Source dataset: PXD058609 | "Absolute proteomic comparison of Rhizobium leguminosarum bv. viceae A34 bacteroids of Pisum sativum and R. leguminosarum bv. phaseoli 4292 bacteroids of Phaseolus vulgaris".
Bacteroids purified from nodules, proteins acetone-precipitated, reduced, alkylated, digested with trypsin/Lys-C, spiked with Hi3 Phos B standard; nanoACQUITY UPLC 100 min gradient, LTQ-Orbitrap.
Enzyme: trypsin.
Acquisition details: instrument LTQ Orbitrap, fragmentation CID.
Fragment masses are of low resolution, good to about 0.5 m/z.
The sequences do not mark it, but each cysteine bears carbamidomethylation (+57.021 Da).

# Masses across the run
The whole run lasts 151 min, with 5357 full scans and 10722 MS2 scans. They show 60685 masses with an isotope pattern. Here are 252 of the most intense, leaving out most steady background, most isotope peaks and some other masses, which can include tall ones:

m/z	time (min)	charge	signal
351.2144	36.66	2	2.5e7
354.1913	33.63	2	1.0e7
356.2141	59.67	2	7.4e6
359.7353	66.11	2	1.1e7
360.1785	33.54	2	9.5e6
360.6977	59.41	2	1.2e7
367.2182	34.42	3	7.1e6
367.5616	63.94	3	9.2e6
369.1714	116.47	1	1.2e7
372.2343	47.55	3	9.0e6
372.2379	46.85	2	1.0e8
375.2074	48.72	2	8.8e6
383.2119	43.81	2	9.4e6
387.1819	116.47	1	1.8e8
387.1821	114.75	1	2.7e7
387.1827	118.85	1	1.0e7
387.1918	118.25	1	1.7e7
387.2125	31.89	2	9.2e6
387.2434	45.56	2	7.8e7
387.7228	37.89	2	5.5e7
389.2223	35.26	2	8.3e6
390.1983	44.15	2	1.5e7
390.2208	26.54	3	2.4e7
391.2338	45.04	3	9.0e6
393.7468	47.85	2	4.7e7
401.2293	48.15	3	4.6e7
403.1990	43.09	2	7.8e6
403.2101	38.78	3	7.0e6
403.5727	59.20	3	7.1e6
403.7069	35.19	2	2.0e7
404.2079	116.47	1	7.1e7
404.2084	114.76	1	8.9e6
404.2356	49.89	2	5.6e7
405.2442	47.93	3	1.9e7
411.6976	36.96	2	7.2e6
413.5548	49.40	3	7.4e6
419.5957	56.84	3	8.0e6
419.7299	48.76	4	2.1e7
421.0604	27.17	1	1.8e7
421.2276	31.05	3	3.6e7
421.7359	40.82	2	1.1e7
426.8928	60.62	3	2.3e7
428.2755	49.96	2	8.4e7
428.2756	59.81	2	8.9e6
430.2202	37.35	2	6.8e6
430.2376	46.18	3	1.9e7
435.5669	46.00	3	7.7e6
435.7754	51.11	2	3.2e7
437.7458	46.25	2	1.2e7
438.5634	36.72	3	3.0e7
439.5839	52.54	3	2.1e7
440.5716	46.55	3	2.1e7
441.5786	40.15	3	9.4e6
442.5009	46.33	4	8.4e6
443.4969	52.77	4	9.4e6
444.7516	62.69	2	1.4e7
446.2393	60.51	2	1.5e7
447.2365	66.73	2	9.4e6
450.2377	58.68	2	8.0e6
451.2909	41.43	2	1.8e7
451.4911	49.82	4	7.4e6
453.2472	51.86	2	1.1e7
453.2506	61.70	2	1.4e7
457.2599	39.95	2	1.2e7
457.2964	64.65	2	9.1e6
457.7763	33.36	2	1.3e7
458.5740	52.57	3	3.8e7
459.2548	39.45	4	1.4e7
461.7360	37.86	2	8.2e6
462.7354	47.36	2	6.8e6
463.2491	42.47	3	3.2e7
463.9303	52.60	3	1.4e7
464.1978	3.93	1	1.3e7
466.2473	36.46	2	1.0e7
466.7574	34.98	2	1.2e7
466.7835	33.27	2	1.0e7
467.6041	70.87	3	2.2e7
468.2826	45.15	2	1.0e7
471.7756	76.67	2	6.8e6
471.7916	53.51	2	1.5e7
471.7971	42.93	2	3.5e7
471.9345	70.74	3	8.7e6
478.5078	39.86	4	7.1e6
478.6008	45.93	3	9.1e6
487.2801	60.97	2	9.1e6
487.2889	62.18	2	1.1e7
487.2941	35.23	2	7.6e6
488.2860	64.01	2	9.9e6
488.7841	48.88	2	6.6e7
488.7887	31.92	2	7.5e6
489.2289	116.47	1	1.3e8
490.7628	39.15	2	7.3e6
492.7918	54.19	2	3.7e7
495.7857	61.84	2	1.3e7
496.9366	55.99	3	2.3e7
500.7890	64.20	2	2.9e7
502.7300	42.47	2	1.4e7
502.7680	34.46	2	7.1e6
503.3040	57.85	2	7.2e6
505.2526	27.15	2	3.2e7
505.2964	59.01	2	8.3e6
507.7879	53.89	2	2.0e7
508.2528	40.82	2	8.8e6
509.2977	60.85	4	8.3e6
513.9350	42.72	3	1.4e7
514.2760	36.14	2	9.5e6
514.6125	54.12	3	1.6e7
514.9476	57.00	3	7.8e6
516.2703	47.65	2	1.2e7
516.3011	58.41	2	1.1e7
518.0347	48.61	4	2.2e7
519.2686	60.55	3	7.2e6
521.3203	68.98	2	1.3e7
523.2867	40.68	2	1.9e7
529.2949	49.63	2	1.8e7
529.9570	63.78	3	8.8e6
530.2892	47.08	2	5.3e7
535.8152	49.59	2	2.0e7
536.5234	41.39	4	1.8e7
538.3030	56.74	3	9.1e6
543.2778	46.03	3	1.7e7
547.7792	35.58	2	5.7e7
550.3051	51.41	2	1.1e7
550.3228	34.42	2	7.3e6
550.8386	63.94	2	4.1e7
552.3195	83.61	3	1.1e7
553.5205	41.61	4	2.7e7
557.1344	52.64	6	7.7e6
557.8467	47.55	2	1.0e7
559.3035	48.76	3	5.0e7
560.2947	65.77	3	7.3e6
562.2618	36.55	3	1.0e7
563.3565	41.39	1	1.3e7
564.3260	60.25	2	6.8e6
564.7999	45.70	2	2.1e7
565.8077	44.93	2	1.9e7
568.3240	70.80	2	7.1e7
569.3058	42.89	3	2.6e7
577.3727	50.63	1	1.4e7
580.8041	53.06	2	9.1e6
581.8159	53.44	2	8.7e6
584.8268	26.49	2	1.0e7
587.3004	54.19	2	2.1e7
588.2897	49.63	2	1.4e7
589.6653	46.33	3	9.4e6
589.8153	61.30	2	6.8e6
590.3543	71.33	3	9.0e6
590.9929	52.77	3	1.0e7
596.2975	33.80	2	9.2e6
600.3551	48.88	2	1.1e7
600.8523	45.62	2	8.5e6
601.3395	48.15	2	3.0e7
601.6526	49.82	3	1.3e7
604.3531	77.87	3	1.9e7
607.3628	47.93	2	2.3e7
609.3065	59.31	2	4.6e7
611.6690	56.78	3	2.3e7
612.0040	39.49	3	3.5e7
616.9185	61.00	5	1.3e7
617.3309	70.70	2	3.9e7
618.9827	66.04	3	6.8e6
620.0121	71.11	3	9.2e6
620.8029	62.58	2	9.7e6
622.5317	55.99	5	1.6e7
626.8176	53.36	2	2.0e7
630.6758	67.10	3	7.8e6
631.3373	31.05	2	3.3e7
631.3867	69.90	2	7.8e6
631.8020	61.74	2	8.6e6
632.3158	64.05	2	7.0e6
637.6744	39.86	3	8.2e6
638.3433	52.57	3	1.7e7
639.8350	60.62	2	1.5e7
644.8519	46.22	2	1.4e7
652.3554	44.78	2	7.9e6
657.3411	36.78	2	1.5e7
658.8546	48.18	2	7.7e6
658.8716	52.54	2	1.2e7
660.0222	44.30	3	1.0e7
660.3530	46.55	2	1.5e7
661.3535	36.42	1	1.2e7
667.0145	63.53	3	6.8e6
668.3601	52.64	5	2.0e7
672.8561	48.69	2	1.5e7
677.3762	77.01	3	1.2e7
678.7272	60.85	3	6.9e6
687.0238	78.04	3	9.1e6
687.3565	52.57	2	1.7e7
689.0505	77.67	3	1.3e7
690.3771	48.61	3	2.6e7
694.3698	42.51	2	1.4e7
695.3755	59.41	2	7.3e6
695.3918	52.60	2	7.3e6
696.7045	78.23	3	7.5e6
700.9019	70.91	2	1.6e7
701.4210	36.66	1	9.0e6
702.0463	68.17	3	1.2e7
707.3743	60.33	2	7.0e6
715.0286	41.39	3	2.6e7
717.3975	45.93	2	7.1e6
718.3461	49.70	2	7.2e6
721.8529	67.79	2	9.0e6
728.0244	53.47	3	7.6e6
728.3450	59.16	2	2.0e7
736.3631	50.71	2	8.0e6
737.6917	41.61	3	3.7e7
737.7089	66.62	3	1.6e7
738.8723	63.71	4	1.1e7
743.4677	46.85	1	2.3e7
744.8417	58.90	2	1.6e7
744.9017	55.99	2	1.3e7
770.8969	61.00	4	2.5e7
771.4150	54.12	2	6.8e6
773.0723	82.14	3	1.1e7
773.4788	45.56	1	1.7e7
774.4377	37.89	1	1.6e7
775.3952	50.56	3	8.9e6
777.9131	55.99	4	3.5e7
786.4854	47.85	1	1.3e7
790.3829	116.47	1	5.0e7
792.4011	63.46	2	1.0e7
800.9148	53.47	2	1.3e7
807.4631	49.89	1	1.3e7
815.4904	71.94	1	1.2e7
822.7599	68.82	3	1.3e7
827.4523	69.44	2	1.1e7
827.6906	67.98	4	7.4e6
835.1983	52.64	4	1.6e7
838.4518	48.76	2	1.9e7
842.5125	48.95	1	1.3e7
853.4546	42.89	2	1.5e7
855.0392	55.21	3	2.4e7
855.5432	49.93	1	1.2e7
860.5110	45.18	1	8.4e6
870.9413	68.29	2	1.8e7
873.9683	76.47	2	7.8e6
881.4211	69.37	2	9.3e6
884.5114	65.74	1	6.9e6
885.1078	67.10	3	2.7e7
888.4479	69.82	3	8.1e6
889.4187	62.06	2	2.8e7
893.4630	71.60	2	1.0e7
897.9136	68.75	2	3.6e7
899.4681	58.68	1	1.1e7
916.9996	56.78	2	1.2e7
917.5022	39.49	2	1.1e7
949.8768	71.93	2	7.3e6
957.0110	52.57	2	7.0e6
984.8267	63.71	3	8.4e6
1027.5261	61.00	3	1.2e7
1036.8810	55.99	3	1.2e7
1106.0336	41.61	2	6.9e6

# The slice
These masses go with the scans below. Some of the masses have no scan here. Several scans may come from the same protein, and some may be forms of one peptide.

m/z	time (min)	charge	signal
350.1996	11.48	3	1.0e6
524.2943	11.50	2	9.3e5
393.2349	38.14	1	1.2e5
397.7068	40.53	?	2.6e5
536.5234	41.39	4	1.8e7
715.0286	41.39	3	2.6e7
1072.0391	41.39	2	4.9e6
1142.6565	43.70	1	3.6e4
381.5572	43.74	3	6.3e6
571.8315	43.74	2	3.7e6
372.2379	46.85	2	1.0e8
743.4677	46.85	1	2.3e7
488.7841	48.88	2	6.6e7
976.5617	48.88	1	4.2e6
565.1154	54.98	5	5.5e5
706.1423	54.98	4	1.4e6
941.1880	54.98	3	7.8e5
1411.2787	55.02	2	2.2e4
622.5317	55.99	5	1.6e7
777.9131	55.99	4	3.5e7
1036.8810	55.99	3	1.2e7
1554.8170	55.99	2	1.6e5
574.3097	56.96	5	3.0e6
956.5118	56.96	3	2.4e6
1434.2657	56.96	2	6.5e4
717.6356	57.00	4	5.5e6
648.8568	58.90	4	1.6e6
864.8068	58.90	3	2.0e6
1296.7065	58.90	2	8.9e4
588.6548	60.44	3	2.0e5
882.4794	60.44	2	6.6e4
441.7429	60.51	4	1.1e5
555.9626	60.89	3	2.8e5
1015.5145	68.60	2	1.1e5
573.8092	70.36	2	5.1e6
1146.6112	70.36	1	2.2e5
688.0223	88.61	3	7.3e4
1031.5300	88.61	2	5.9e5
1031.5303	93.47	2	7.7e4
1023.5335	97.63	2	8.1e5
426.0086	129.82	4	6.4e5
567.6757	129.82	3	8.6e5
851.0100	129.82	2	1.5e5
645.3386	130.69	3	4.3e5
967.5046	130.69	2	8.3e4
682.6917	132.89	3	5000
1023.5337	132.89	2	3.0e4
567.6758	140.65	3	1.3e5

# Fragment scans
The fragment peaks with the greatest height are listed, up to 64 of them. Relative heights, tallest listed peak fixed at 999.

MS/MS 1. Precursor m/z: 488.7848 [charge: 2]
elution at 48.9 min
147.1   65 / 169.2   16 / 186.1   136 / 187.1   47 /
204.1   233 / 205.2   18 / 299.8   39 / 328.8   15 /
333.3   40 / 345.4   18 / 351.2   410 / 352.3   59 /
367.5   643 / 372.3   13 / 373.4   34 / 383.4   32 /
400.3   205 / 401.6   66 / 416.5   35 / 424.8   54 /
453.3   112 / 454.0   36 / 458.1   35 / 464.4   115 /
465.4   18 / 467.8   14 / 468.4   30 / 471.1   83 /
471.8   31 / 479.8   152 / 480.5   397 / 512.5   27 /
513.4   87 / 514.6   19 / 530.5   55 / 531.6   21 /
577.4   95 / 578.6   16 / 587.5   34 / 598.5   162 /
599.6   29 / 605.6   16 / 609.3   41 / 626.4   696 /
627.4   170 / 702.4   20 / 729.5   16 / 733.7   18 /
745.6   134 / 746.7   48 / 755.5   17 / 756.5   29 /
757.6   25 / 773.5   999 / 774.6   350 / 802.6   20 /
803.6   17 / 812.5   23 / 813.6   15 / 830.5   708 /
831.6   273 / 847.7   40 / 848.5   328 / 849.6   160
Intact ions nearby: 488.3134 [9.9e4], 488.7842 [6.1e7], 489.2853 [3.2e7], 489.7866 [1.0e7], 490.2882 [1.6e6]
Rank 1: AGDRILFGK
Reliability: 99%
Protein: Co-chaperonin GroES (groES, B5ZRD7)
Peak assignments: 147.1 -> y1, 186.1 -> y2-H2O, 204.1 -> y2, 333.3 -> y3-H2O, 351.2 -> y3, 352.3 -> y3 13C, 367.5 -> y6^2+, 383.4 -> b4-NH3, 400.3 -> b4, 424.8 -> y7^2+, 453.3 -> y8^2+, 464.4 -> y4, 465.4 -> y4 13C, 479.8 -> p-H2O^2+, 513.4 -> b5, 514.6 -> b5 13C, 577.4 -> y5, 578.6 -> y5 13C, 609.3 -> b6-NH3, 626.4 -> b6, 627.4 -> b6 13C, 756.5 -> b7-NH3, 773.5 -> b7, 774.6 -> b7 13C, 802.6 -> a8, 812.5 -> b8-H2O, 813.6 -> b8-H2O 13C, 830.5 -> b8, 848.5 -> y7, 849.6 -> y7 13C

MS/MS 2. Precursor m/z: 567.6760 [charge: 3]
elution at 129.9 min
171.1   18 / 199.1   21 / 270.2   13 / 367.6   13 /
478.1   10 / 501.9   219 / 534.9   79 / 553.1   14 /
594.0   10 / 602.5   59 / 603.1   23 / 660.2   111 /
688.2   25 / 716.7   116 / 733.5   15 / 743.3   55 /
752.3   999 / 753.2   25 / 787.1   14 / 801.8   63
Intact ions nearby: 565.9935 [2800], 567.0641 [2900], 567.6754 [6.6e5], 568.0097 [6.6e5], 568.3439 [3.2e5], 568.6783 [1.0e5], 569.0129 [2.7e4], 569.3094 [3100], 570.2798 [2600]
Rank 1: VVALDVKAGDRILFGK
Reliability: 90%
Protein: Co-chaperonin GroES (groES, B5ZRD7)
Peak assignments: 199.1 -> b2, 270.2 -> b3, 501.9 -> y14^3+, 534.9 -> y15^3+, 602.5 -> y11^2+, 660.2 -> y12^2+, 716.7 -> y13^2+, 752.3 -> y14^2+, 801.8 -> y15^2+

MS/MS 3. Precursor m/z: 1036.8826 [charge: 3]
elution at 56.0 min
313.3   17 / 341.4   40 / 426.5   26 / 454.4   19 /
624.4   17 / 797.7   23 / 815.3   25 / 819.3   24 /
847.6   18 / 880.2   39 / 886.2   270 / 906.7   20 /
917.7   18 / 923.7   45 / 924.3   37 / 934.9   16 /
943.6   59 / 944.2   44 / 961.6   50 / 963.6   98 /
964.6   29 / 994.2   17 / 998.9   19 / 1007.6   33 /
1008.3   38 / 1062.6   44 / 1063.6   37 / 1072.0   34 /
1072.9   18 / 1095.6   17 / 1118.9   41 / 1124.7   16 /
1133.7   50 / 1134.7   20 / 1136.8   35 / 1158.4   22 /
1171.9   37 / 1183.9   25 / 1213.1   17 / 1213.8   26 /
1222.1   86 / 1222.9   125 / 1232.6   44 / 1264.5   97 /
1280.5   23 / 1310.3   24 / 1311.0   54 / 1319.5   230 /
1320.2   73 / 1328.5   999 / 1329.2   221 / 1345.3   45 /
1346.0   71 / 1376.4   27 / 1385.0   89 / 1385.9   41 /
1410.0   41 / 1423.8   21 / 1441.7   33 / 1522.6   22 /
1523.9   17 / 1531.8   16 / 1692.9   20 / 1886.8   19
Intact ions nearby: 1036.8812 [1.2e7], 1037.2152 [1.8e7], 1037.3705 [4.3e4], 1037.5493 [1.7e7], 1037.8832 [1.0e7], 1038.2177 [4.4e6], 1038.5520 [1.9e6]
Rank 1: GGIIIPDTAKEKPQEGEIVAVGSGARDESGK
Reliability: 99%
Protein: Co-chaperonin GroES (groES, B5ZRD7)
Peak assignments: 341.4 -> b4, 426.5 -> a5, 454.4 -> b5, 815.3 -> y24^3+, 886.2 -> y26^3+ or y18-H2O^2+, 923.7 -> y27^3+, 943.6 -> y19^2+, 961.6 -> y28^3+, 963.6 -> y10, 964.6 -> y10 13C, 1007.6 -> y20^2+, 1062.6 -> y11, 1063.6 -> y11 13C, 1072.0 -> y21^2+, 1133.7 -> y12, 1134.7 -> y12 13C, 1171.9 -> y23^2+, 1222.1 -> y24^2+, 1232.6 -> y13, 1319.5 -> y26-H2O^2+, 1328.5 -> y26^2+, 1345.3 -> b27^2+, 1385.0 -> y27^2+, 1410.0 -> b28^2+, 1441.7 -> y28^2+, 1531.8 -> y16

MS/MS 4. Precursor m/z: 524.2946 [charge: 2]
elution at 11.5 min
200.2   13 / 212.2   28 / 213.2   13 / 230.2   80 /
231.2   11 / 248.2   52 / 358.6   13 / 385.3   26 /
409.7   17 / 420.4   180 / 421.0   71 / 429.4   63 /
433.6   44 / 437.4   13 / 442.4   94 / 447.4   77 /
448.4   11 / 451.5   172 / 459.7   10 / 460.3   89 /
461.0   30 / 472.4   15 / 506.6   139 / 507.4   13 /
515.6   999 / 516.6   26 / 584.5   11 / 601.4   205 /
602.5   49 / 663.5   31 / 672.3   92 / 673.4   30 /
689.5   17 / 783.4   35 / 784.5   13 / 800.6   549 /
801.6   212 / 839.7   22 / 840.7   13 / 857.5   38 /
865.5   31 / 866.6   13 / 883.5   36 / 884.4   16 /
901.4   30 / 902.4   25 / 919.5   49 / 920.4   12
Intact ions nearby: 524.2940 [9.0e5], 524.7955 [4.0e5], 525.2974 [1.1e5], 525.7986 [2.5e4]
Rank 1: RVESEAKTK
Reliability: 80%
Protein: Co-chaperonin GroES (groES, B5ZRD7), if the peptide is right
Peak assignments: 230.2 -> y2-H2O, 248.2 -> y2, 385.3 -> b3, 429.4 -> y4-H2O, 442.4 -> b8-H2O^2+, 447.4 -> y4, 448.4 -> y4 13C, 451.5 -> b8^2+, 515.6 -> p-H2O^2+, 601.4 -> b5, 602.5 -> b5 13C, 663.5 -> y6, 672.3 -> b6, 673.4 -> b6 13C, 783.4 -> b7-NH3, 784.5 -> b7-NH3 13C, 800.6 -> b7, 801.6 -> b7 13C, 883.5 -> b8-H2O, 901.4 -> b8

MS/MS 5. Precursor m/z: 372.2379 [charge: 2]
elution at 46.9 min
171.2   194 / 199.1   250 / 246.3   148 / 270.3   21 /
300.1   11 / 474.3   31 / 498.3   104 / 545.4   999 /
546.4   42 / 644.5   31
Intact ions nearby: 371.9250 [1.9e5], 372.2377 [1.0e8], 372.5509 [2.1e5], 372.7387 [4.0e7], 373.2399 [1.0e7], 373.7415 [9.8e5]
Rank 1: VVALDVK
Reliability: 99%
Protein: Co-chaperonin GroES (groES, B5ZRD7)
Peak assignments: 171.2 -> a2, 199.1 -> b2, 246.3 -> y2, 270.3 -> b3, 474.3 -> y4, 498.3 -> b5, 545.4 -> y5, 546.4 -> y5 13C, 644.5 -> y6

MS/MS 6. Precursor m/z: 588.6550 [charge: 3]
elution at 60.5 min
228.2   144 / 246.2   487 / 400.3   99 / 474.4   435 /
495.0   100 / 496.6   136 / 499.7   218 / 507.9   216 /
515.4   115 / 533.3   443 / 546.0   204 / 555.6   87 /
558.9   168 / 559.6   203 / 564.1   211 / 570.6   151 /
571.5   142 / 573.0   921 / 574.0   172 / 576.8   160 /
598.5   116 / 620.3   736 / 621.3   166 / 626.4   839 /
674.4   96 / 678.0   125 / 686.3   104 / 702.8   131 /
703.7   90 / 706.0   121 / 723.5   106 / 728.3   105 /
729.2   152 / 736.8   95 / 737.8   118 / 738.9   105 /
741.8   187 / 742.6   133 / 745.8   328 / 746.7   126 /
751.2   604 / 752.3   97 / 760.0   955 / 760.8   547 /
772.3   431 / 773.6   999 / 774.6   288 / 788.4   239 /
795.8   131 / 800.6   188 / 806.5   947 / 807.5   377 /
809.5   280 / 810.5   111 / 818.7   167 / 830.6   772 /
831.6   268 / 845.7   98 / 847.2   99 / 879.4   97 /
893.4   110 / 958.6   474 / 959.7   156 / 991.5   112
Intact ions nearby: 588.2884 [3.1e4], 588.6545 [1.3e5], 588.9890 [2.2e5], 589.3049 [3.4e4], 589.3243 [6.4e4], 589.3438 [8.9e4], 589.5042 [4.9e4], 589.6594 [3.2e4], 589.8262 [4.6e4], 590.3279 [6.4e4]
Compared with scan 1, this peptide measures about 787.39 Da heavier. Shared peaks include that scan's b4, b7 and b8. Moved by the same mass, divided by the ion's charge: scan 1's y2 to 991.5 (y9 here), y7^2+ to 818.7 (y14^2+ here), y8^2+ to 847.2 (y15^2+ here).
Rank 1: AGDRILFGKWSGTEVK
Reliability: 99%
Protein: Co-chaperonin GroES (groES, B5ZRD7)
Peak assignments: 228.2 -> y2-H2O, 246.2 -> y2, 400.3 -> b4, 496.6 -> y9^2+, 507.9 -> y13^3+, 533.3 -> y5, 573.0 -> b10^2+, 620.3 -> y6, 621.3 -> y6 13C, 626.4 -> b6 or y11^2+, 760.0 -> b14^2+, 773.6 -> b7, 774.6 -> b7 13C, 806.5 -> y7, 807.5 -> y7 13C, 809.5 -> b15^2+ or y14-H2O^2+, 818.7 -> y14^2+, 830.6 -> b8, 831.6 -> b8 13C, 847.2 -> y15^2+, 958.6 -> b9, 959.7 -> b9 13C, 991.5 -> y9

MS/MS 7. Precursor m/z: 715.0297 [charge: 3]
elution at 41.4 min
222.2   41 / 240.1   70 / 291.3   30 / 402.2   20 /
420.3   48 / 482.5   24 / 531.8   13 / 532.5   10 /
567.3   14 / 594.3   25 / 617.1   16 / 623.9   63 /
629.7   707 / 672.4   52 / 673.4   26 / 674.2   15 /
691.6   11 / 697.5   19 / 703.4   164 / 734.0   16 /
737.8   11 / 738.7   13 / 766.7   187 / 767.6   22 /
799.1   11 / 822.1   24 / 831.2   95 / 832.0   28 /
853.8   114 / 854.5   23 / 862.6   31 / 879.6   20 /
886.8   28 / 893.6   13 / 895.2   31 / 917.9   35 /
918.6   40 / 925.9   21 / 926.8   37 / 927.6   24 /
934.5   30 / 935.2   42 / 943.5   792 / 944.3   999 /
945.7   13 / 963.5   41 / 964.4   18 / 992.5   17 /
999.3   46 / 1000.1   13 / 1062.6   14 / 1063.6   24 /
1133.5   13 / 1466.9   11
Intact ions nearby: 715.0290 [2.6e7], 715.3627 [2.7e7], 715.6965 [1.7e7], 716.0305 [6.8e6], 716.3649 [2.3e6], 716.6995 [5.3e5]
Against scan 3, the neutral mass is about 965.56 Da lighter. Recurring here: scan 3's y10, y11 and y19^2+. Moved by the same mass, divided by the ion's charge: that scan's b27^2+ to 862.6 (b17^2+ here).
Rank 1: EKPQEGEIVAVGSGARDESGK
Reliability: 99%
Protein: Co-chaperonin GroES (groES, B5ZRD7)
Peak assignments: 240.1 -> b2-H2O, 291.3 -> y3, 420.3 -> y4, 482.5 -> y10^2+, 594.3 -> b5-H2O, 629.7 -> y19^3+, 672.4 -> y20^3+, 766.7 -> y16^2+, 822.1 -> y17-H2O^2+, 831.2 -> y17^2+, 853.8 -> b17-H2O^2+, 862.6 -> b17^2+, 895.2 -> y18^2+, 917.9 -> b18-H2O^2+, 934.5 -> y19-H2O^2+, 943.5 -> y19^2+, 963.5 -> y10, 964.4 -> y10 13C, 1062.6 -> y11, 1063.6 -> b10-H2O

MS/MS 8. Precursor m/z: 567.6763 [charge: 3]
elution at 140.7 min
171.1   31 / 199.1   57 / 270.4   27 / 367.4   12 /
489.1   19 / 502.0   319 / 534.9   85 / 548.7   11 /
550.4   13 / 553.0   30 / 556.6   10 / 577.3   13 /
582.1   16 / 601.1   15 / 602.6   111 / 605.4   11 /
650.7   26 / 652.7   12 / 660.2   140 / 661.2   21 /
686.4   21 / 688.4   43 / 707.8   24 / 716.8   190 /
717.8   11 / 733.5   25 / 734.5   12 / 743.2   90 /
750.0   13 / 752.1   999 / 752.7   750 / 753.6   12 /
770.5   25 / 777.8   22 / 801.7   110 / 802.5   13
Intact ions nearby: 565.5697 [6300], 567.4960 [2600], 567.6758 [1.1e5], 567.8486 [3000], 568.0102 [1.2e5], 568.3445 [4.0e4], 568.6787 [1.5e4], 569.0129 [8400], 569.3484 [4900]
Same precursor as scan 2, but 11 min later. Recurring here: that scan's b3, y11^2+, y12^2+, y13^2+, y14^2+, y14^3+, y15^2+ and y15^3+.
Rank 1: VVALDVKAGDRILFGK
Reliability: 99%
Protein: Co-chaperonin GroES (groES, B5ZRD7)
Peak assignments: 171.1 -> a2, 199.1 -> b2, 270.4 -> b3, 502.0 -> y14^3+, 534.9 -> y15^3+, 553.0 -> y10^2+, 602.6 -> y11^2+, 660.2 -> y12^2+, 716.8 -> y13^2+, 733.5 -> y6, 734.5 -> y6 13C, 743.2 -> y14-H2O^2+, 752.1 -> y14^2+, 801.7 -> y15^2+

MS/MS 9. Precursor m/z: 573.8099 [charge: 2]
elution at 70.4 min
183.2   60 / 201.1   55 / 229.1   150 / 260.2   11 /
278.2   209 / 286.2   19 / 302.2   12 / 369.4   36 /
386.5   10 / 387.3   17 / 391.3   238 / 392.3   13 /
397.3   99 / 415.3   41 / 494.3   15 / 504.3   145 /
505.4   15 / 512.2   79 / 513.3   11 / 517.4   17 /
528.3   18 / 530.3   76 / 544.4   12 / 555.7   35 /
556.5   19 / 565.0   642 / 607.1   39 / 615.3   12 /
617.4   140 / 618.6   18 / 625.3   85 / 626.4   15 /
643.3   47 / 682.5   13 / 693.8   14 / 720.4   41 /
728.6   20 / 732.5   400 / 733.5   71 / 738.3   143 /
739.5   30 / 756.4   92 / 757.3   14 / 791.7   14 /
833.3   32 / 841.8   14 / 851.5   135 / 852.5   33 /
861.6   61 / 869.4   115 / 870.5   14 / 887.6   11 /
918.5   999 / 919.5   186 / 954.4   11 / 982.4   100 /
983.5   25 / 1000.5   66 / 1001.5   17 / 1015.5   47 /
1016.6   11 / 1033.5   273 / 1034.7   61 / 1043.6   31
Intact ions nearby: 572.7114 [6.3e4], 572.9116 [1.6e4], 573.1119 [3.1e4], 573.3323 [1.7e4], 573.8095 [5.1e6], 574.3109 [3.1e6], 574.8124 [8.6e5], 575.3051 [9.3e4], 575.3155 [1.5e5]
Rank 1: IDGEDLLIMK
Reliability: 99%
Protein: Co-chaperonin GroES (groES, B5ZRD7)
Peak assignments: 201.1 -> a2, 229.1 -> b2, 278.2 -> y2, 391.3 -> y3, 392.3 -> y3 13C, 397.3 -> b4-H2O, 415.3 -> b4, 504.3 -> y4, 505.4 -> y4 13C, 512.2 -> b5-H2O, 513.3 -> b5-H2O 13C, 530.3 -> b5, 565.0 -> p-H2O^2+, 617.4 -> y5, 618.6 -> y5 13C, 625.3 -> b6-H2O, 626.4 -> b6-H2O 13C, 643.3 -> b6, 732.5 -> y6, 733.5 -> y6 13C, 738.3 -> b7-H2O, 739.5 -> b7-H2O 13C, 756.4 -> b7, 757.3 -> b7 13C, 851.5 -> b8-H2O, 861.6 -> y7, 869.4 -> b8, 870.5 -> b8 13C, 918.5 -> y8, 919.5 -> y8 13C, 982.4 -> b9-H2O, 1000.5 -> b9, 1001.5 -> b9 13C, 1015.5 -> y9-H2O, 1016.6 -> y9-H2O 13C, 1033.5 -> y9

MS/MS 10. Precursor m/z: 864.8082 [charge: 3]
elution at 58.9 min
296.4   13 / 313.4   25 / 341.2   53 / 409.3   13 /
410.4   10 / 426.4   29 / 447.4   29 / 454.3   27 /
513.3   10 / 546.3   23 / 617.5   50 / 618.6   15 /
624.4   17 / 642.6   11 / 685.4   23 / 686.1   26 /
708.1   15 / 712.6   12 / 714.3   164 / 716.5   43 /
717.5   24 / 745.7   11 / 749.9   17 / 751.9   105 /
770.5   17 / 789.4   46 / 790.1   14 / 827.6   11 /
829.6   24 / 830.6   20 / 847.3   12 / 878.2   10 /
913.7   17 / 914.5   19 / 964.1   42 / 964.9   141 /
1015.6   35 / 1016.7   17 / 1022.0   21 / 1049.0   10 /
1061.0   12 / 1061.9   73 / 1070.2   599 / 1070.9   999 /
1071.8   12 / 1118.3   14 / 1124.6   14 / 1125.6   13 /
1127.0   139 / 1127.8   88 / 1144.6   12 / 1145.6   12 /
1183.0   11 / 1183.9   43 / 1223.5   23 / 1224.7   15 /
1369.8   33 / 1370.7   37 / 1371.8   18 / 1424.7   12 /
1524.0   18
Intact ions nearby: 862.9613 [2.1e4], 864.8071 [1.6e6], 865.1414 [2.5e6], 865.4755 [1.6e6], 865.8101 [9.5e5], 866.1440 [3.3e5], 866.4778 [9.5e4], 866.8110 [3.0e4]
Against scan 3, this peptide measures about 516.22 Da lighter. Recurring here: scan 3's b4 and b5. Moved by the same mass: that scan's y10 to 447.4 (y5 here), y11 to 546.3 (y6 here), y12 to 617.5 (y7 here), y13 to 716.5 (y8 here), y16 to 1015.6 (y11 here).
Rank 1: GGIIIPDTAKEKPQEGEIVAVGSGAR
Reliability: 99%
Protein: Co-chaperonin GroES (groES, B5ZRD7)
Peak assignments: 313.4 -> a4, 341.2 -> b4, 426.4 -> a5, 447.4 -> y5, 454.3 -> b5, 546.3 -> y6, 617.5 -> y7, 618.6 -> y7 13C, 685.4 -> y14^2+, 716.5 -> y8, 717.5 -> y8 13C, 829.6 -> y9, 964.1 -> y19^2+, 1015.6 -> y11, 1016.7 -> y11 13C, 1022.0 -> y20^2+, 1070.2 -> y21^2+, 1127.0 -> y22^2+, 1369.8 -> y14

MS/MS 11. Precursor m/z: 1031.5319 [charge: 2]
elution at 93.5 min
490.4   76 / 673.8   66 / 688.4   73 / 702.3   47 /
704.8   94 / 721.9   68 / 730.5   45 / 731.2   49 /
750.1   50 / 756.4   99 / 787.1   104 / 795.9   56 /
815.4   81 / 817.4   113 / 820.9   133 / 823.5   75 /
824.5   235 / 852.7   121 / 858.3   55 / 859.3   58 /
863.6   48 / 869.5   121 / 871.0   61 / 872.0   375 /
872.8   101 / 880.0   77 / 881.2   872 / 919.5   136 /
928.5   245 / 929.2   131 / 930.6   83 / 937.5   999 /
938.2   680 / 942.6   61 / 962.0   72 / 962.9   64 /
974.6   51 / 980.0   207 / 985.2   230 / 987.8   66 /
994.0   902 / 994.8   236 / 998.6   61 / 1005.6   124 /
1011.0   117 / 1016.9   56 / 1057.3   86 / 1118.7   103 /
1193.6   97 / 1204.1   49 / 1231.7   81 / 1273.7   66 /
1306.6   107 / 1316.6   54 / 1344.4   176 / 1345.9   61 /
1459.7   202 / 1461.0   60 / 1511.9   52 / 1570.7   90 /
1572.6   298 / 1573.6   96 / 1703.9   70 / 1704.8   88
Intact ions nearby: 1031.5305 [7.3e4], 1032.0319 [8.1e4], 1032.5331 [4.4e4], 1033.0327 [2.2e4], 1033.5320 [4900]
Against scan 9, the neutral mass is about 915.44 Da heavier. Shared peaks include scan 9's b7 and b8. Moved by the same mass: that scan's y2 to 1193.6 (y11 here), y3 to 1306.6 (y12 here).
Rank 1: IDGEDLLIM[Oxidation]KEADIMGIIG
Reliability: 99%
Protein: Co-chaperonin GroES (groES, B5ZRD7)
Peak assignments: 490.4 -> y5, 756.4 -> b7, 787.1 -> b14^2+, 815.4 -> y15-H2O^2+, 824.5 -> y15^2+, 852.7 -> b15^2+, 869.5 -> b8, 872.0 -> b16-H2O^2+, 880.0 -> y16-H2O^2+, 881.2 -> b16^2+, 937.5 -> b17^2+, 994.0 -> b18^2+, 998.6 -> b9-H2O, 1193.6 -> y11, 1273.7 -> b11, 1306.6 -> y12, 1316.6 -> a12, 1459.7 -> b13, 1572.6 -> b14, 1573.6 -> b14 13C, 1703.9 -> b15, 1704.8 -> b15 13C

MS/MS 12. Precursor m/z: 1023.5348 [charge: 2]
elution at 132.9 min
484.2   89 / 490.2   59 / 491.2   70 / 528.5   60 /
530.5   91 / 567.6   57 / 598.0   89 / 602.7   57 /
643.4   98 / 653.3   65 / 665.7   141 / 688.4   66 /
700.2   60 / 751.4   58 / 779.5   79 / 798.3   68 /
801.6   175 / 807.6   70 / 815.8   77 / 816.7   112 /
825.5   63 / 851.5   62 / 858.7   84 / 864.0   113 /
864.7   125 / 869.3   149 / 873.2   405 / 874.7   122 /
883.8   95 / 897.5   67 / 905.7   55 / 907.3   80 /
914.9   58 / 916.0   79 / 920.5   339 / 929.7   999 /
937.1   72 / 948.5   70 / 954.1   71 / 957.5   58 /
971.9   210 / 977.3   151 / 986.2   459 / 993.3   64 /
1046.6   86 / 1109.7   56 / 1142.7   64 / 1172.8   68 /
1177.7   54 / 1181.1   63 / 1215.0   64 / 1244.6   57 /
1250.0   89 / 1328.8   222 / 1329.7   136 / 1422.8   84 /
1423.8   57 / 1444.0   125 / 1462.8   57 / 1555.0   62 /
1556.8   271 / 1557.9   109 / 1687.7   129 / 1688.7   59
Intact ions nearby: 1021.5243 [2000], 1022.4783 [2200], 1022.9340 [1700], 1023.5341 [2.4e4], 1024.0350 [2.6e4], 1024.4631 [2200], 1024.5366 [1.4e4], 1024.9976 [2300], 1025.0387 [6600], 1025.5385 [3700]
Against scan 11, this peptide measures about 15.99 Da lighter. Recurring here: scan 11's b8 and y5. Moved by the same mass, divided by the ion's charge: that scan's b13 to 1444.0, b14 to 1556.8, b15 to 1687.7, b16^2+ to 873.2, b17^2+ to 929.7.
Rank 1: IDGEDLLIMKEADIMGIIG
Reliability: 99%
Protein: Co-chaperonin GroES (groES, B5ZRD7)
Peak assignments: 490.2 -> y5, 530.5 -> b5, 643.4 -> b6, 816.7 -> y15^2+, 851.5 -> b8-H2O, 869.3 -> b8, 873.2 -> b16^2+, 920.5 -> b17-H2O^2+, 929.7 -> b17^2+, 986.2 -> b18^2+, 1046.6 -> y10, 1177.7 -> y11, 1328.8 -> b12, 1329.7 -> b12 13C, 1444.0 -> b13, 1556.8 -> b14, 1557.9 -> b14 13C, 1687.7 -> b15, 1688.7 -> b15 13C

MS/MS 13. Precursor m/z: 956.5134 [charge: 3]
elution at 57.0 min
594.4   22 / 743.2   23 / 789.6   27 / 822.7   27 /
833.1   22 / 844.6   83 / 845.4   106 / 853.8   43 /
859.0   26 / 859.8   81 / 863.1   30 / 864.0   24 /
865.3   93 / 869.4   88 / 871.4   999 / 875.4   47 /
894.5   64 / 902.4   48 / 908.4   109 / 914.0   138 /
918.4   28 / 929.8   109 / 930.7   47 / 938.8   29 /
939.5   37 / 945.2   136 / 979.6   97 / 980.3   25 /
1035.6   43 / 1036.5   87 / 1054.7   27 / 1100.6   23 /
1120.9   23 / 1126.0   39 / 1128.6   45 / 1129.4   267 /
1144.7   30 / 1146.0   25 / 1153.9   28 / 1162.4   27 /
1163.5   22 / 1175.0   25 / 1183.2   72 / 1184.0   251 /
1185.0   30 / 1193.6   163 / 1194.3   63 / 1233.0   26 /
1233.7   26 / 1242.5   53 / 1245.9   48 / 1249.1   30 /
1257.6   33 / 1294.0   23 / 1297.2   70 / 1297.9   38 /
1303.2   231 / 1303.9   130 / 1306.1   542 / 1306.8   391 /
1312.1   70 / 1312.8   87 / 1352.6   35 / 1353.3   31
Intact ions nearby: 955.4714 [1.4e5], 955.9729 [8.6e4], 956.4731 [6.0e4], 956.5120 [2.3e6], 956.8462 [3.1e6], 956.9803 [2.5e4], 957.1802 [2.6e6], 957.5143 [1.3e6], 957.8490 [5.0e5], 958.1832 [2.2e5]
Against scan 7, the neutral mass is about 724.45 Da heavier. Shifted by that mass, divided by the ion's charge: that scan's y4 to 1144.7 (y11 here), y10^2+ to 844.6 (y17^2+ here), y16^2+ to 1128.6 (y23^2+ here), y17^2+ to 1193.6 (y24^2+ here), y19^2+ to 1306.1 (y26^2+ here).
Rank 1: EKPQEGEIVAVGSGARDESGKVVALDVK
Reliability: 99%
Protein: Co-chaperonin GroES (groES, B5ZRD7)
Peak assignments: 844.6 -> y17^2+, 871.4 -> y8, 929.8 -> y19^2+, 1035.6 -> y21^2+, 1128.6 -> y23^2+, 1144.7 -> y11, 1193.6 -> y24^2+, 1303.2 -> b26-NH3^2+ or b26-H2O^2+, 1306.1 -> y26^2+, 1306.8 -> b13-H2O

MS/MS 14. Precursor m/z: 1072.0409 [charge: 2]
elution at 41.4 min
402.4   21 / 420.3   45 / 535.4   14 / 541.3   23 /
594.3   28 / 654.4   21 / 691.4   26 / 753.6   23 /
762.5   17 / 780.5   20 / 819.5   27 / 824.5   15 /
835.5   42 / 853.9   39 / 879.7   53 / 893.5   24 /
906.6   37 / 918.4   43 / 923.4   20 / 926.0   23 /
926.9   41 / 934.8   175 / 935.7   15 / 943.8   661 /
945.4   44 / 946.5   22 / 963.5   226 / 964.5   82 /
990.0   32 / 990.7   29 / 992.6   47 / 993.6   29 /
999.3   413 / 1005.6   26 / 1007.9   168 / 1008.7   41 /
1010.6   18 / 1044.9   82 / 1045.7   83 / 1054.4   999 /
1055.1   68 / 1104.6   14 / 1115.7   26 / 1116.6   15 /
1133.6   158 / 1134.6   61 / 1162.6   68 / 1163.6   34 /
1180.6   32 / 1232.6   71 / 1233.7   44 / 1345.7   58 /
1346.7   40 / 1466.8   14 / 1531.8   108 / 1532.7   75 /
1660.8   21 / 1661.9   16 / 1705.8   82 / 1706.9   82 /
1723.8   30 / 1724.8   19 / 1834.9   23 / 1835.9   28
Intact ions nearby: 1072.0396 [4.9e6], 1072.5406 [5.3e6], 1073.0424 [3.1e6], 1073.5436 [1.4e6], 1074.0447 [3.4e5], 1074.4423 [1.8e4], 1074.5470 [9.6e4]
The same neutral mass as scan 7, in a different charge state and at about the same time. The peaks in common include that scan's y4, y10 and y19^2+.
Rank 1: EKPQEGEIVAVGSGARDESGK
Reliability: 99%
Protein: Co-chaperonin GroES (groES, B5ZRD7)
Peak assignments: 420.3 -> y4, 541.3 -> b10^2+, 594.3 -> b5-H2O, 691.4 -> y6, 762.5 -> y7, 819.5 -> y8, 893.5 -> b8-H2O, 906.6 -> y9, 934.8 -> y19-H2O^2+, 943.8 -> y19^2+, 945.4 -> y10-H2O, 963.5 -> y10, 964.5 -> y10 13C, 992.6 -> b9-H2O, 999.3 -> b20^2+, 1007.9 -> y20^2+, 1010.6 -> b9, 1115.7 -> y12-H2O, 1133.6 -> y12, 1134.6 -> y12 13C, 1162.6 -> b11-H2O, 1180.6 -> b11, 1232.6 -> y13, 1233.7 -> y13 13C, 1345.7 -> y14, 1346.7 -> y14 13C, 1531.8 -> y16, 1532.7 -> y16 13C, 1660.8 -> y17, 1661.9 -> y17 13C, 1705.8 -> b17-H2O, 1723.8 -> b17, 1724.8 -> b17 13C, 1834.9 -> b18-H2O

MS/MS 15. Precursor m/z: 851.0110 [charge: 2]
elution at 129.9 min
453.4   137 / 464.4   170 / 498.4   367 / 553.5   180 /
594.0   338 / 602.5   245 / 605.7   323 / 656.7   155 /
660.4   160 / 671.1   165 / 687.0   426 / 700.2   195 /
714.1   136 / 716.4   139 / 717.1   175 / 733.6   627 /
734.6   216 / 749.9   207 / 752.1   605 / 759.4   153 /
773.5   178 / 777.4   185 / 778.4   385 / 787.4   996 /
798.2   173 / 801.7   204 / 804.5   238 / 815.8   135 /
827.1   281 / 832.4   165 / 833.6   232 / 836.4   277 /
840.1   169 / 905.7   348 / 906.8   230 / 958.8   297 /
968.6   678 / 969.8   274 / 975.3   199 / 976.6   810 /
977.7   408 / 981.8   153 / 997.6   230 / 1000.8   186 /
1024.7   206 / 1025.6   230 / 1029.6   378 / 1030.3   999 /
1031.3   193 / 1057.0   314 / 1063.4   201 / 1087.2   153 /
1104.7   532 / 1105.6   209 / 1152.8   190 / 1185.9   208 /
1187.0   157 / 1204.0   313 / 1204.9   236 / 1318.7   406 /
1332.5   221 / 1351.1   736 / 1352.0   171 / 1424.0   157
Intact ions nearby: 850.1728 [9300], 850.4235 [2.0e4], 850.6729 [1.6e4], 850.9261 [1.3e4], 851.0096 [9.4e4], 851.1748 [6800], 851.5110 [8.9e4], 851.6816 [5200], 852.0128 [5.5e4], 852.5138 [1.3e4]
The same neutral mass as scan 8, at another charge, but 11 min earlier. Recurring here: scan 8's y6, y11^2+, y14^2+ and y15^2+.
Rank 1: VVALDVKAGDRILFGK
Reliability: 99%
Protein: Co-chaperonin GroES (groES, B5ZRD7)
Peak assignments: 453.4 -> y8^2+, 464.4 -> y4, 498.4 -> b5, 602.5 -> y11^2+, 716.4 -> y13^2+ or y6-NH3, 733.6 -> y6, 734.6 -> y6 13C, 752.1 -> y14^2+, 801.7 -> y15^2+, 905.7 -> y8, 906.8 -> y8 13C, 968.6 -> b10, 969.8 -> b10 13C, 976.6 -> y9, 977.7 -> y9 13C, 1104.7 -> y10, 1105.6 -> y10 13C, 1185.9 -> y11-H2O, 1187.0 -> y11-H2O 13C, 1204.0 -> y11, 1204.9 -> y11 13C, 1318.7 -> y12, 1351.1 -> b13, 1352.0 -> b13 13C

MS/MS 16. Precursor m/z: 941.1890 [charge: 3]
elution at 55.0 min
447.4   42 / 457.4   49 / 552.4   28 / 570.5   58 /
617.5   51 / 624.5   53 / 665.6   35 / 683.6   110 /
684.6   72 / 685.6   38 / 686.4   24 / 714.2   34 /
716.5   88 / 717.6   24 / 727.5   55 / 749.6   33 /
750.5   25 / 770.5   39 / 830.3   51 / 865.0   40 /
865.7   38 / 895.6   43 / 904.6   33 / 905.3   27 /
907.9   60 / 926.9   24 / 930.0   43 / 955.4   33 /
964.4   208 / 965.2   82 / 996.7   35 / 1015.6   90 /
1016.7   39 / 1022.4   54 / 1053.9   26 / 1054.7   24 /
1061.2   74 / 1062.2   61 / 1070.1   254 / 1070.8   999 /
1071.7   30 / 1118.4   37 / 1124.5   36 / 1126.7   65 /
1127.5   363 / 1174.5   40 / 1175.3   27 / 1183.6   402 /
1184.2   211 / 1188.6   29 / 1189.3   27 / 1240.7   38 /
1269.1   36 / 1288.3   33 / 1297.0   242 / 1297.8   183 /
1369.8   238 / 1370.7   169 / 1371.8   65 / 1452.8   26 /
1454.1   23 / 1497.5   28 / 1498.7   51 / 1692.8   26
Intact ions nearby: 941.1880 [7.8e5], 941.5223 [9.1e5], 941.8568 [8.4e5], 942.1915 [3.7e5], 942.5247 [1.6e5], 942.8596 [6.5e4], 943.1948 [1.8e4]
Compared with scan 10, this peptide measures about 229.14 Da heavier. Shared peaks include that scan's y5, y7, y8, y11, y14, y19^2+ and y21^2+. Moved by the same mass: that scan's b4 to 570.5 (b6 here), b5 to 683.6 (b7 here).
Rank 1: TKGGIIIPDTAKEKPQEGEIVAVGSGAR
Reliability: 90%
Protein: Co-chaperonin GroES (groES, B5ZRD7)
Peak assignments: 447.4 -> y5, 457.4 -> b5, 552.4 -> b6-H2O, 570.5 -> b6, 617.5 -> y7, 665.6 -> b7-H2O, 683.6 -> b7, 716.5 -> y8, 717.6 -> y8 13C, 749.6 -> y15^2+, 895.6 -> b9, 964.4 -> y19^2+, 996.7 -> b10, 1015.6 -> y11, 1016.7 -> y11 13C, 1053.9 -> b20^2+, 1070.1 -> y21^2+, 1127.5 -> y12-NH3, 1183.6 -> y23^2+, 1297.0 -> y26^2+, 1369.8 -> y14, 1370.7 -> y14 13C, 1452.8 -> b14

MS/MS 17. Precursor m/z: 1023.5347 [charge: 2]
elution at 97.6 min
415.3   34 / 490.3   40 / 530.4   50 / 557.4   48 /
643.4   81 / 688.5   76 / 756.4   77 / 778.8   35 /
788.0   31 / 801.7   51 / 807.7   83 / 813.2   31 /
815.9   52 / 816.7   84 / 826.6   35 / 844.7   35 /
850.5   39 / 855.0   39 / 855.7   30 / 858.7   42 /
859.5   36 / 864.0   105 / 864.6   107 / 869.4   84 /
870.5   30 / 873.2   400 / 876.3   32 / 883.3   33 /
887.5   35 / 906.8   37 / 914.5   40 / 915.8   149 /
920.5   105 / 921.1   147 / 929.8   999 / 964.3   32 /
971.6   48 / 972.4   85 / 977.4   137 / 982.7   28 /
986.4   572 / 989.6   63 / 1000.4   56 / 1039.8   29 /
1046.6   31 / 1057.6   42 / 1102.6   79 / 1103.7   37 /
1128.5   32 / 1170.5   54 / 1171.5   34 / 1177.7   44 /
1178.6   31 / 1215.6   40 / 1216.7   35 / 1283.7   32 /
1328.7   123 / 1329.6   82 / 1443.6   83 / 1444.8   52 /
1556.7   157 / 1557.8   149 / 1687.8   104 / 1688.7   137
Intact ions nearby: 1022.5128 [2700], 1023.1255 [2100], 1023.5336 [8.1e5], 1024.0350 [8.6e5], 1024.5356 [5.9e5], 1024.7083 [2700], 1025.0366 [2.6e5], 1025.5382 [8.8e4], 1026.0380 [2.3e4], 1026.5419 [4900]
The same precursor as scan 12, but 35 min earlier. Recurring here: scan 12's b15, b16^2+, b17^2+, b18^2+, y5, y10, y11 and y15^2+.
Rank 1: IDGEDLLIMKEADIMGIIG
Reliability: 99%
Protein: Co-chaperonin GroES (groES, B5ZRD7)
Peak assignments: 415.3 -> b4, 490.3 -> y5, 643.4 -> b6, 756.4 -> b7, 816.7 -> y15^2+, 864.0 -> b16-H2O^2+, 869.4 -> b8, 870.5 -> b8 13C, 873.2 -> b16^2+, 920.5 -> b17-H2O^2+, 929.8 -> b17^2+, 972.4 -> a9, 986.4 -> b18^2+, 1000.4 -> b9, 1046.6 -> y10, 1128.5 -> b10, 1177.7 -> y11, 1178.6 -> y11 13C, 1328.7 -> b12, 1329.6 -> b12 13C, 1443.6 -> b13, 1444.8 -> b13 13C, 1556.7 -> b14, 1557.8 -> b14 13C, 1687.8 -> b15

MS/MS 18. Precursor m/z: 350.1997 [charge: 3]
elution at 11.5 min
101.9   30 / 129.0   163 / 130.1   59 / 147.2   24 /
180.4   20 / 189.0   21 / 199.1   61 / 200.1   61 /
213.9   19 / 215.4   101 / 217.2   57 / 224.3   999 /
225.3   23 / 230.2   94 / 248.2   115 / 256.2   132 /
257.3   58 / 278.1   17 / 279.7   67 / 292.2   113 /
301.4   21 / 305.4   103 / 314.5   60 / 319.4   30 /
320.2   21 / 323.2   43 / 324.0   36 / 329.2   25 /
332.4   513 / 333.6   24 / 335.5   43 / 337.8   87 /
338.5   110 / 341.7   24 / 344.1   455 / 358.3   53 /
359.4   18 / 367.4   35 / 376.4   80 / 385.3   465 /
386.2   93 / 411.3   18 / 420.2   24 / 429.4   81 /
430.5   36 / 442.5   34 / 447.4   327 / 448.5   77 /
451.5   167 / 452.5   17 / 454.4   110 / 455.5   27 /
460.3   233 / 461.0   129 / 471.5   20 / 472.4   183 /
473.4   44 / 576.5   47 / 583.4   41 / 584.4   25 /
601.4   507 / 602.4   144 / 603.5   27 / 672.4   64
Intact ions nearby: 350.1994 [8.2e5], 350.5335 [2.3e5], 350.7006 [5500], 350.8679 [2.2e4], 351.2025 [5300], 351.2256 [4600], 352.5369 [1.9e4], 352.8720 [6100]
Rank 1: RVESEAKTK isolated at M+1
Reliability: 99%
Protein: Co-chaperonin GroES (groES, B5ZRD7)
Peak assignments: 147.2 -> y1, 215.4 -> y4-H2O^2+, 224.3 -> y4^2+, 230.2 -> y2-H2O, 248.2 -> y2, 256.2 -> b2, 292.2 -> b5-H2O^2+ or y8-H2O^3+, 332.4 -> y6^2+, 344.1 -> p-H2O^3+, 358.3 -> y3-H2O, 359.4 -> y3-H2O 13C, 376.4 -> y3, 385.3 -> b3, 386.2 -> b3 13C, 429.4 -> y4-H2O, 447.4 -> y4, 448.5 -> y4 13C, 451.5 -> b8^2+, 472.4 -> b4, 473.4 -> b4 13C, 576.5 -> y5, 583.4 -> b5-H2O, 601.4 -> b5, 602.4 -> b5 13C, 672.4 -> b6

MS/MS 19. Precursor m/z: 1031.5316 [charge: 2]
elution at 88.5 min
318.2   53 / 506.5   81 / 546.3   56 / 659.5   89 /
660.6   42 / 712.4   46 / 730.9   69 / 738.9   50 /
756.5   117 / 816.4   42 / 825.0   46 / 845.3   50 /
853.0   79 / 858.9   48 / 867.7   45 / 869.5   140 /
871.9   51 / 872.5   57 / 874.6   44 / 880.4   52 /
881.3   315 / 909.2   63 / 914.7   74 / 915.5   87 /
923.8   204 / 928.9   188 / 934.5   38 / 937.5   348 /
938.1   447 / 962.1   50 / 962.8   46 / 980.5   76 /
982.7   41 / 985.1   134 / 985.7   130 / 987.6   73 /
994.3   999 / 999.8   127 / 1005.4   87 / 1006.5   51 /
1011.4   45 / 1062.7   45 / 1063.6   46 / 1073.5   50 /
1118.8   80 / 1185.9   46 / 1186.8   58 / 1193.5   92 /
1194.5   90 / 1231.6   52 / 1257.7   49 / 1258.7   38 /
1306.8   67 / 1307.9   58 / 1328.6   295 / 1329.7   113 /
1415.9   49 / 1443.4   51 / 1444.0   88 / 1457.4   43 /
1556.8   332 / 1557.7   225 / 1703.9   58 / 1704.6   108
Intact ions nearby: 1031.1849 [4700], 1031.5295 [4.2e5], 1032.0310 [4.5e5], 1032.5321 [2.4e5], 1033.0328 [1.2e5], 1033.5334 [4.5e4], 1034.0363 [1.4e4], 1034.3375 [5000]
The same precursor as scan 11, but 5 min earlier. A modification may sit on another residue here, which would move the fragments between the two sites. The peaks in common include that scan's b7, b8, b15, b16^2+, b17^2+, b18^2+, y11 and y12.
Rank 1: IDGEDLLIMKEADIM[Oxidation]GIIG
Reliability: 99%
Protein: Co-chaperonin GroES (groES, B5ZRD7)
Peak assignments: 506.5 -> y5, 756.5 -> b7, 869.5 -> b8, 881.3 -> b16^2+, 934.5 -> y9, 937.5 -> b17^2+, 982.7 -> b9-H2O, 985.1 -> b18-H2O^2+, 994.3 -> b18^2+, 1062.7 -> y10, 1193.5 -> y11, 1257.7 -> b11, 1258.7 -> b11 13C, 1306.8 -> y12, 1307.9 -> y12 13C, 1328.6 -> b12, 1329.7 -> b12 13C, 1444.0 -> b13, 1556.8 -> b14, 1557.7 -> b14 13C, 1703.9 -> b15

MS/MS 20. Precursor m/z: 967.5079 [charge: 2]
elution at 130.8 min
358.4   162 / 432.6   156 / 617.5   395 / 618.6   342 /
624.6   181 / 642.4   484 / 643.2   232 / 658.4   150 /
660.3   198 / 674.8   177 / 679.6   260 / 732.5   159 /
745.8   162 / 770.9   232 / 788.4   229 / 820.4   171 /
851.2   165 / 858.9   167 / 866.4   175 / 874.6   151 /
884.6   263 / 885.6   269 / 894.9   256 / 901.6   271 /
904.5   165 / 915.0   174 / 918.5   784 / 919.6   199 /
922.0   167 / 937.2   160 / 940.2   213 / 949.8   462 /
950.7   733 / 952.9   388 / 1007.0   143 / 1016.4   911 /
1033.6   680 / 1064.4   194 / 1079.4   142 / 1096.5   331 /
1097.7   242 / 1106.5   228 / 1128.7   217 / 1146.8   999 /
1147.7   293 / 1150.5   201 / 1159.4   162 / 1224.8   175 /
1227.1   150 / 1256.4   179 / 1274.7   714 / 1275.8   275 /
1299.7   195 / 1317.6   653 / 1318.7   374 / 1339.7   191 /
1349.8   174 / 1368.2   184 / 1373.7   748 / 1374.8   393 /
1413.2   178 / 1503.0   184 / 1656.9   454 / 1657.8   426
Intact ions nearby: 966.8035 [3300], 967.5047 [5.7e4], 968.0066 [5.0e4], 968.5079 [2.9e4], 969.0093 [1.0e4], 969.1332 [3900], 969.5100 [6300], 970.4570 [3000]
Relative to scan 9, this peptide measures about 787.40 Da heavier. Recurring here: that scan's y5, y6, y8 and y9. Shifted by that mass: that scan's b2 to 1016.4 (b9 here), b5 to 1317.6 (b12 here), b8 to 1656.9 (b15 here).
Rank 1: WSGTEVKIDGEDLLIMK
Reliability: 99%
Protein: Co-chaperonin GroES (groES, B5ZRD7)
Peak assignments: 617.5 -> y5, 642.4 -> b6-H2O, 643.2 -> b6-H2O 13C, 660.3 -> b6, 732.5 -> y6, 788.4 -> b7, 874.6 -> y16^2+, 884.6 -> b8-NH3, 901.6 -> b8, 918.5 -> y8, 919.6 -> y8 13C, 1016.4 -> b9, 1033.6 -> y9, 1128.7 -> y10-H2O, 1146.8 -> y10, 1147.7 -> y10 13C, 1274.7 -> y11, 1275.8 -> y11 13C, 1299.7 -> b12-H2O, 1317.6 -> b12, 1318.7 -> b12 13C, 1373.7 -> y12, 1374.8 -> y12 13C, 1503.0 -> y13, 1656.9 -> b15, 1657.8 -> b15 13C

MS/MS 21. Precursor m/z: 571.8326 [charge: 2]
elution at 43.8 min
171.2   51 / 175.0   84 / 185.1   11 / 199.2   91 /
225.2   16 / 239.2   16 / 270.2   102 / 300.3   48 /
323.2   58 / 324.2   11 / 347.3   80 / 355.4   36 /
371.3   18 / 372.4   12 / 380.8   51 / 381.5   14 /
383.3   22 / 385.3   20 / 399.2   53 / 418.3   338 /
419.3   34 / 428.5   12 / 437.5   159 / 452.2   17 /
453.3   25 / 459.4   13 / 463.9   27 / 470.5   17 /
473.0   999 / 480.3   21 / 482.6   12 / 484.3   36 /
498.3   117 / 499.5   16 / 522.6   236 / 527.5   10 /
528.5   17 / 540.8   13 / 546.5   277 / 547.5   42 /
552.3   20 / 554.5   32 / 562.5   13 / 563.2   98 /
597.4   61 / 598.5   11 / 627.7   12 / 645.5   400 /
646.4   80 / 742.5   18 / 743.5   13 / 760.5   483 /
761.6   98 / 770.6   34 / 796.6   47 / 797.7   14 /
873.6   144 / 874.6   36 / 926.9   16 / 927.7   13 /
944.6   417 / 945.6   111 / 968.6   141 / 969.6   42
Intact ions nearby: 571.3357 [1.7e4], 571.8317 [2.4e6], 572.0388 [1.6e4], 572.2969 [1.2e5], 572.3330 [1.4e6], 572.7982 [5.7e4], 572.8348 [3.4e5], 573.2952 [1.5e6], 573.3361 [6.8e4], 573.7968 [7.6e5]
Relative to scan 5, this peptide measures about 399.19 Da heavier. Recurring here: scan 5's b2, b3 and b5. Shifted by that mass: that scan's y2 to 645.5 (y6 here), y4 to 873.6 (y8 here), y5 to 944.6 (y9 here).
Rank 1: VVALDVKAGDR
Reliability: 99%
Protein: Co-chaperonin GroES (groES, B5ZRD7)
Peak assignments: 171.2 -> a2, 175.0 -> y1, 199.2 -> b2, 270.2 -> b3, 323.2 -> y6^2+, 347.3 -> y3, 355.4 -> a4, 380.8 -> y7^2+, 383.3 -> b4, 418.3 -> y4, 419.3 -> y4 13C, 437.5 -> y8^2+, 463.9 -> y9-H2O^2+, 473.0 -> y9^2+, 480.3 -> b5-H2O, 498.3 -> b5, 499.5 -> b5 13C, 522.6 -> y10^2+, 546.5 -> y5, 547.5 -> y5 13C, 563.2 -> p-H2O^2+, 597.4 -> b6, 598.5 -> b6 13C, 645.5 -> y6, 646.4 -> y6 13C, 760.5 -> y7, 761.6 -> y7 13C, 796.6 -> b8, 797.7 -> b8 13C, 873.6 -> y8, 874.6 -> y8 13C, 944.6 -> y9, 945.6 -> y9 13C, 968.6 -> b10, 969.6 -> b10 13C

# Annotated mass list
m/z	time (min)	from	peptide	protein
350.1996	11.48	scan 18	RVESEAKTK isolated at M+1	groES
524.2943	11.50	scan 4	RVESEAKTK (uncertain)	groES, if the peptide is right
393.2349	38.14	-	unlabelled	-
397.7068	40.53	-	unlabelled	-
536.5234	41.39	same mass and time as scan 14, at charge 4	EKPQEGEIVAVGSGARDESGK	groES
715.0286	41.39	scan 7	EKPQEGEIVAVGSGARDESGK	groES
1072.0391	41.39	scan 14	EKPQEGEIVAVGSGARDESGK	groES
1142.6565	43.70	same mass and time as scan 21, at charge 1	VVALDVKAGDR	groES
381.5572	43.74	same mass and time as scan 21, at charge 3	VVALDVKAGDR	groES
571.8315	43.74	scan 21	VVALDVKAGDR	groES
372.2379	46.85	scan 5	VVALDVK	groES
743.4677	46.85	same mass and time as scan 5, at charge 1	VVALDVK	groES
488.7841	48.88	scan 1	AGDRILFGK	groES
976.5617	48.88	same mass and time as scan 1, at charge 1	AGDRILFGK	groES
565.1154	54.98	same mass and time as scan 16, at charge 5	TKGGIIIPDTAKEKPQEGEIVAVGSGAR	groES
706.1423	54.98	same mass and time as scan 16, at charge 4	TKGGIIIPDTAKEKPQEGEIVAVGSGAR	groES
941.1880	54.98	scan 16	TKGGIIIPDTAKEKPQEGEIVAVGSGAR	groES
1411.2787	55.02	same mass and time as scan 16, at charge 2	TKGGIIIPDTAKEKPQEGEIVAVGSGAR	groES
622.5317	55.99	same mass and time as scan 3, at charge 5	GGIIIPDTAKEKPQEGEIVAVGSGARDESGK	groES
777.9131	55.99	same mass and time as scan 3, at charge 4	GGIIIPDTAKEKPQEGEIVAVGSGARDESGK	groES
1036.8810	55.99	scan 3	GGIIIPDTAKEKPQEGEIVAVGSGARDESGK	groES
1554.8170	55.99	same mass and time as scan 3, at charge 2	GGIIIPDTAKEKPQEGEIVAVGSGARDESGK	groES
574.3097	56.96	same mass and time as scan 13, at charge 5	EKPQEGEIVAVGSGARDESGKVVALDVK	groES
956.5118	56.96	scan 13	EKPQEGEIVAVGSGARDESGKVVALDVK	groES
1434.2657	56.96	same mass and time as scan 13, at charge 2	EKPQEGEIVAVGSGARDESGKVVALDVK	groES
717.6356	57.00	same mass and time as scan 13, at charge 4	EKPQEGEIVAVGSGARDESGKVVALDVK	groES
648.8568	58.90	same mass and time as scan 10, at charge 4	GGIIIPDTAKEKPQEGEIVAVGSGAR	groES
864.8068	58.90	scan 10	GGIIIPDTAKEKPQEGEIVAVGSGAR	groES
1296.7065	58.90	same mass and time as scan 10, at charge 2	GGIIIPDTAKEKPQEGEIVAVGSGAR	groES
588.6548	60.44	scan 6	AGDRILFGKWSGTEVK	groES
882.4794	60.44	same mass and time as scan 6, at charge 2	AGDRILFGKWSGTEVK	groES
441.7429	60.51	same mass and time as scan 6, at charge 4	AGDRILFGKWSGTEVK	groES
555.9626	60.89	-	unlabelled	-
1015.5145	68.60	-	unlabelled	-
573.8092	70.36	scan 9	IDGEDLLIMK	groES
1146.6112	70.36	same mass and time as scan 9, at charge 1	IDGEDLLIMK	groES
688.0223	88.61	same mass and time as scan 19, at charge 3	IDGEDLLIMKEADIM[Oxidation]GIIG	groES
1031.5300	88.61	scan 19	IDGEDLLIMKEADIM[Oxidation]GIIG	groES
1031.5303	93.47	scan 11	IDGEDLLIM[Oxidation]KEADIMGIIG	groES
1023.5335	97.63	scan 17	IDGEDLLIMKEADIMGIIG	groES
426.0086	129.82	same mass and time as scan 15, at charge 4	VVALDVKAGDRILFGK	groES
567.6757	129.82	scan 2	VVALDVKAGDRILFGK	groES
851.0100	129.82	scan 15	VVALDVKAGDRILFGK	groES
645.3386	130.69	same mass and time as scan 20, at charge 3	WSGTEVKIDGEDLLIMK	groES
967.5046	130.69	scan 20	WSGTEVKIDGEDLLIMK	groES
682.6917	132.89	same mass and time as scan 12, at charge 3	IDGEDLLIMKEADIMGIIG	groES
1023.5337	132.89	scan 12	IDGEDLLIMKEADIMGIIG	groES
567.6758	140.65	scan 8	VVALDVKAGDRILFGK	groES

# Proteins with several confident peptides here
- Scans 1, 2, 3, 5, 6, 7, 8, 9, 10, 11, 12, 13, 14, 15, 16, 17, 18, 19, 20 and 21: 14 peptides of Co-chaperonin GroES (groES, B5ZRD7). These scans cover residues 17-98 of its 98 residues. Scan 4 may belong here too.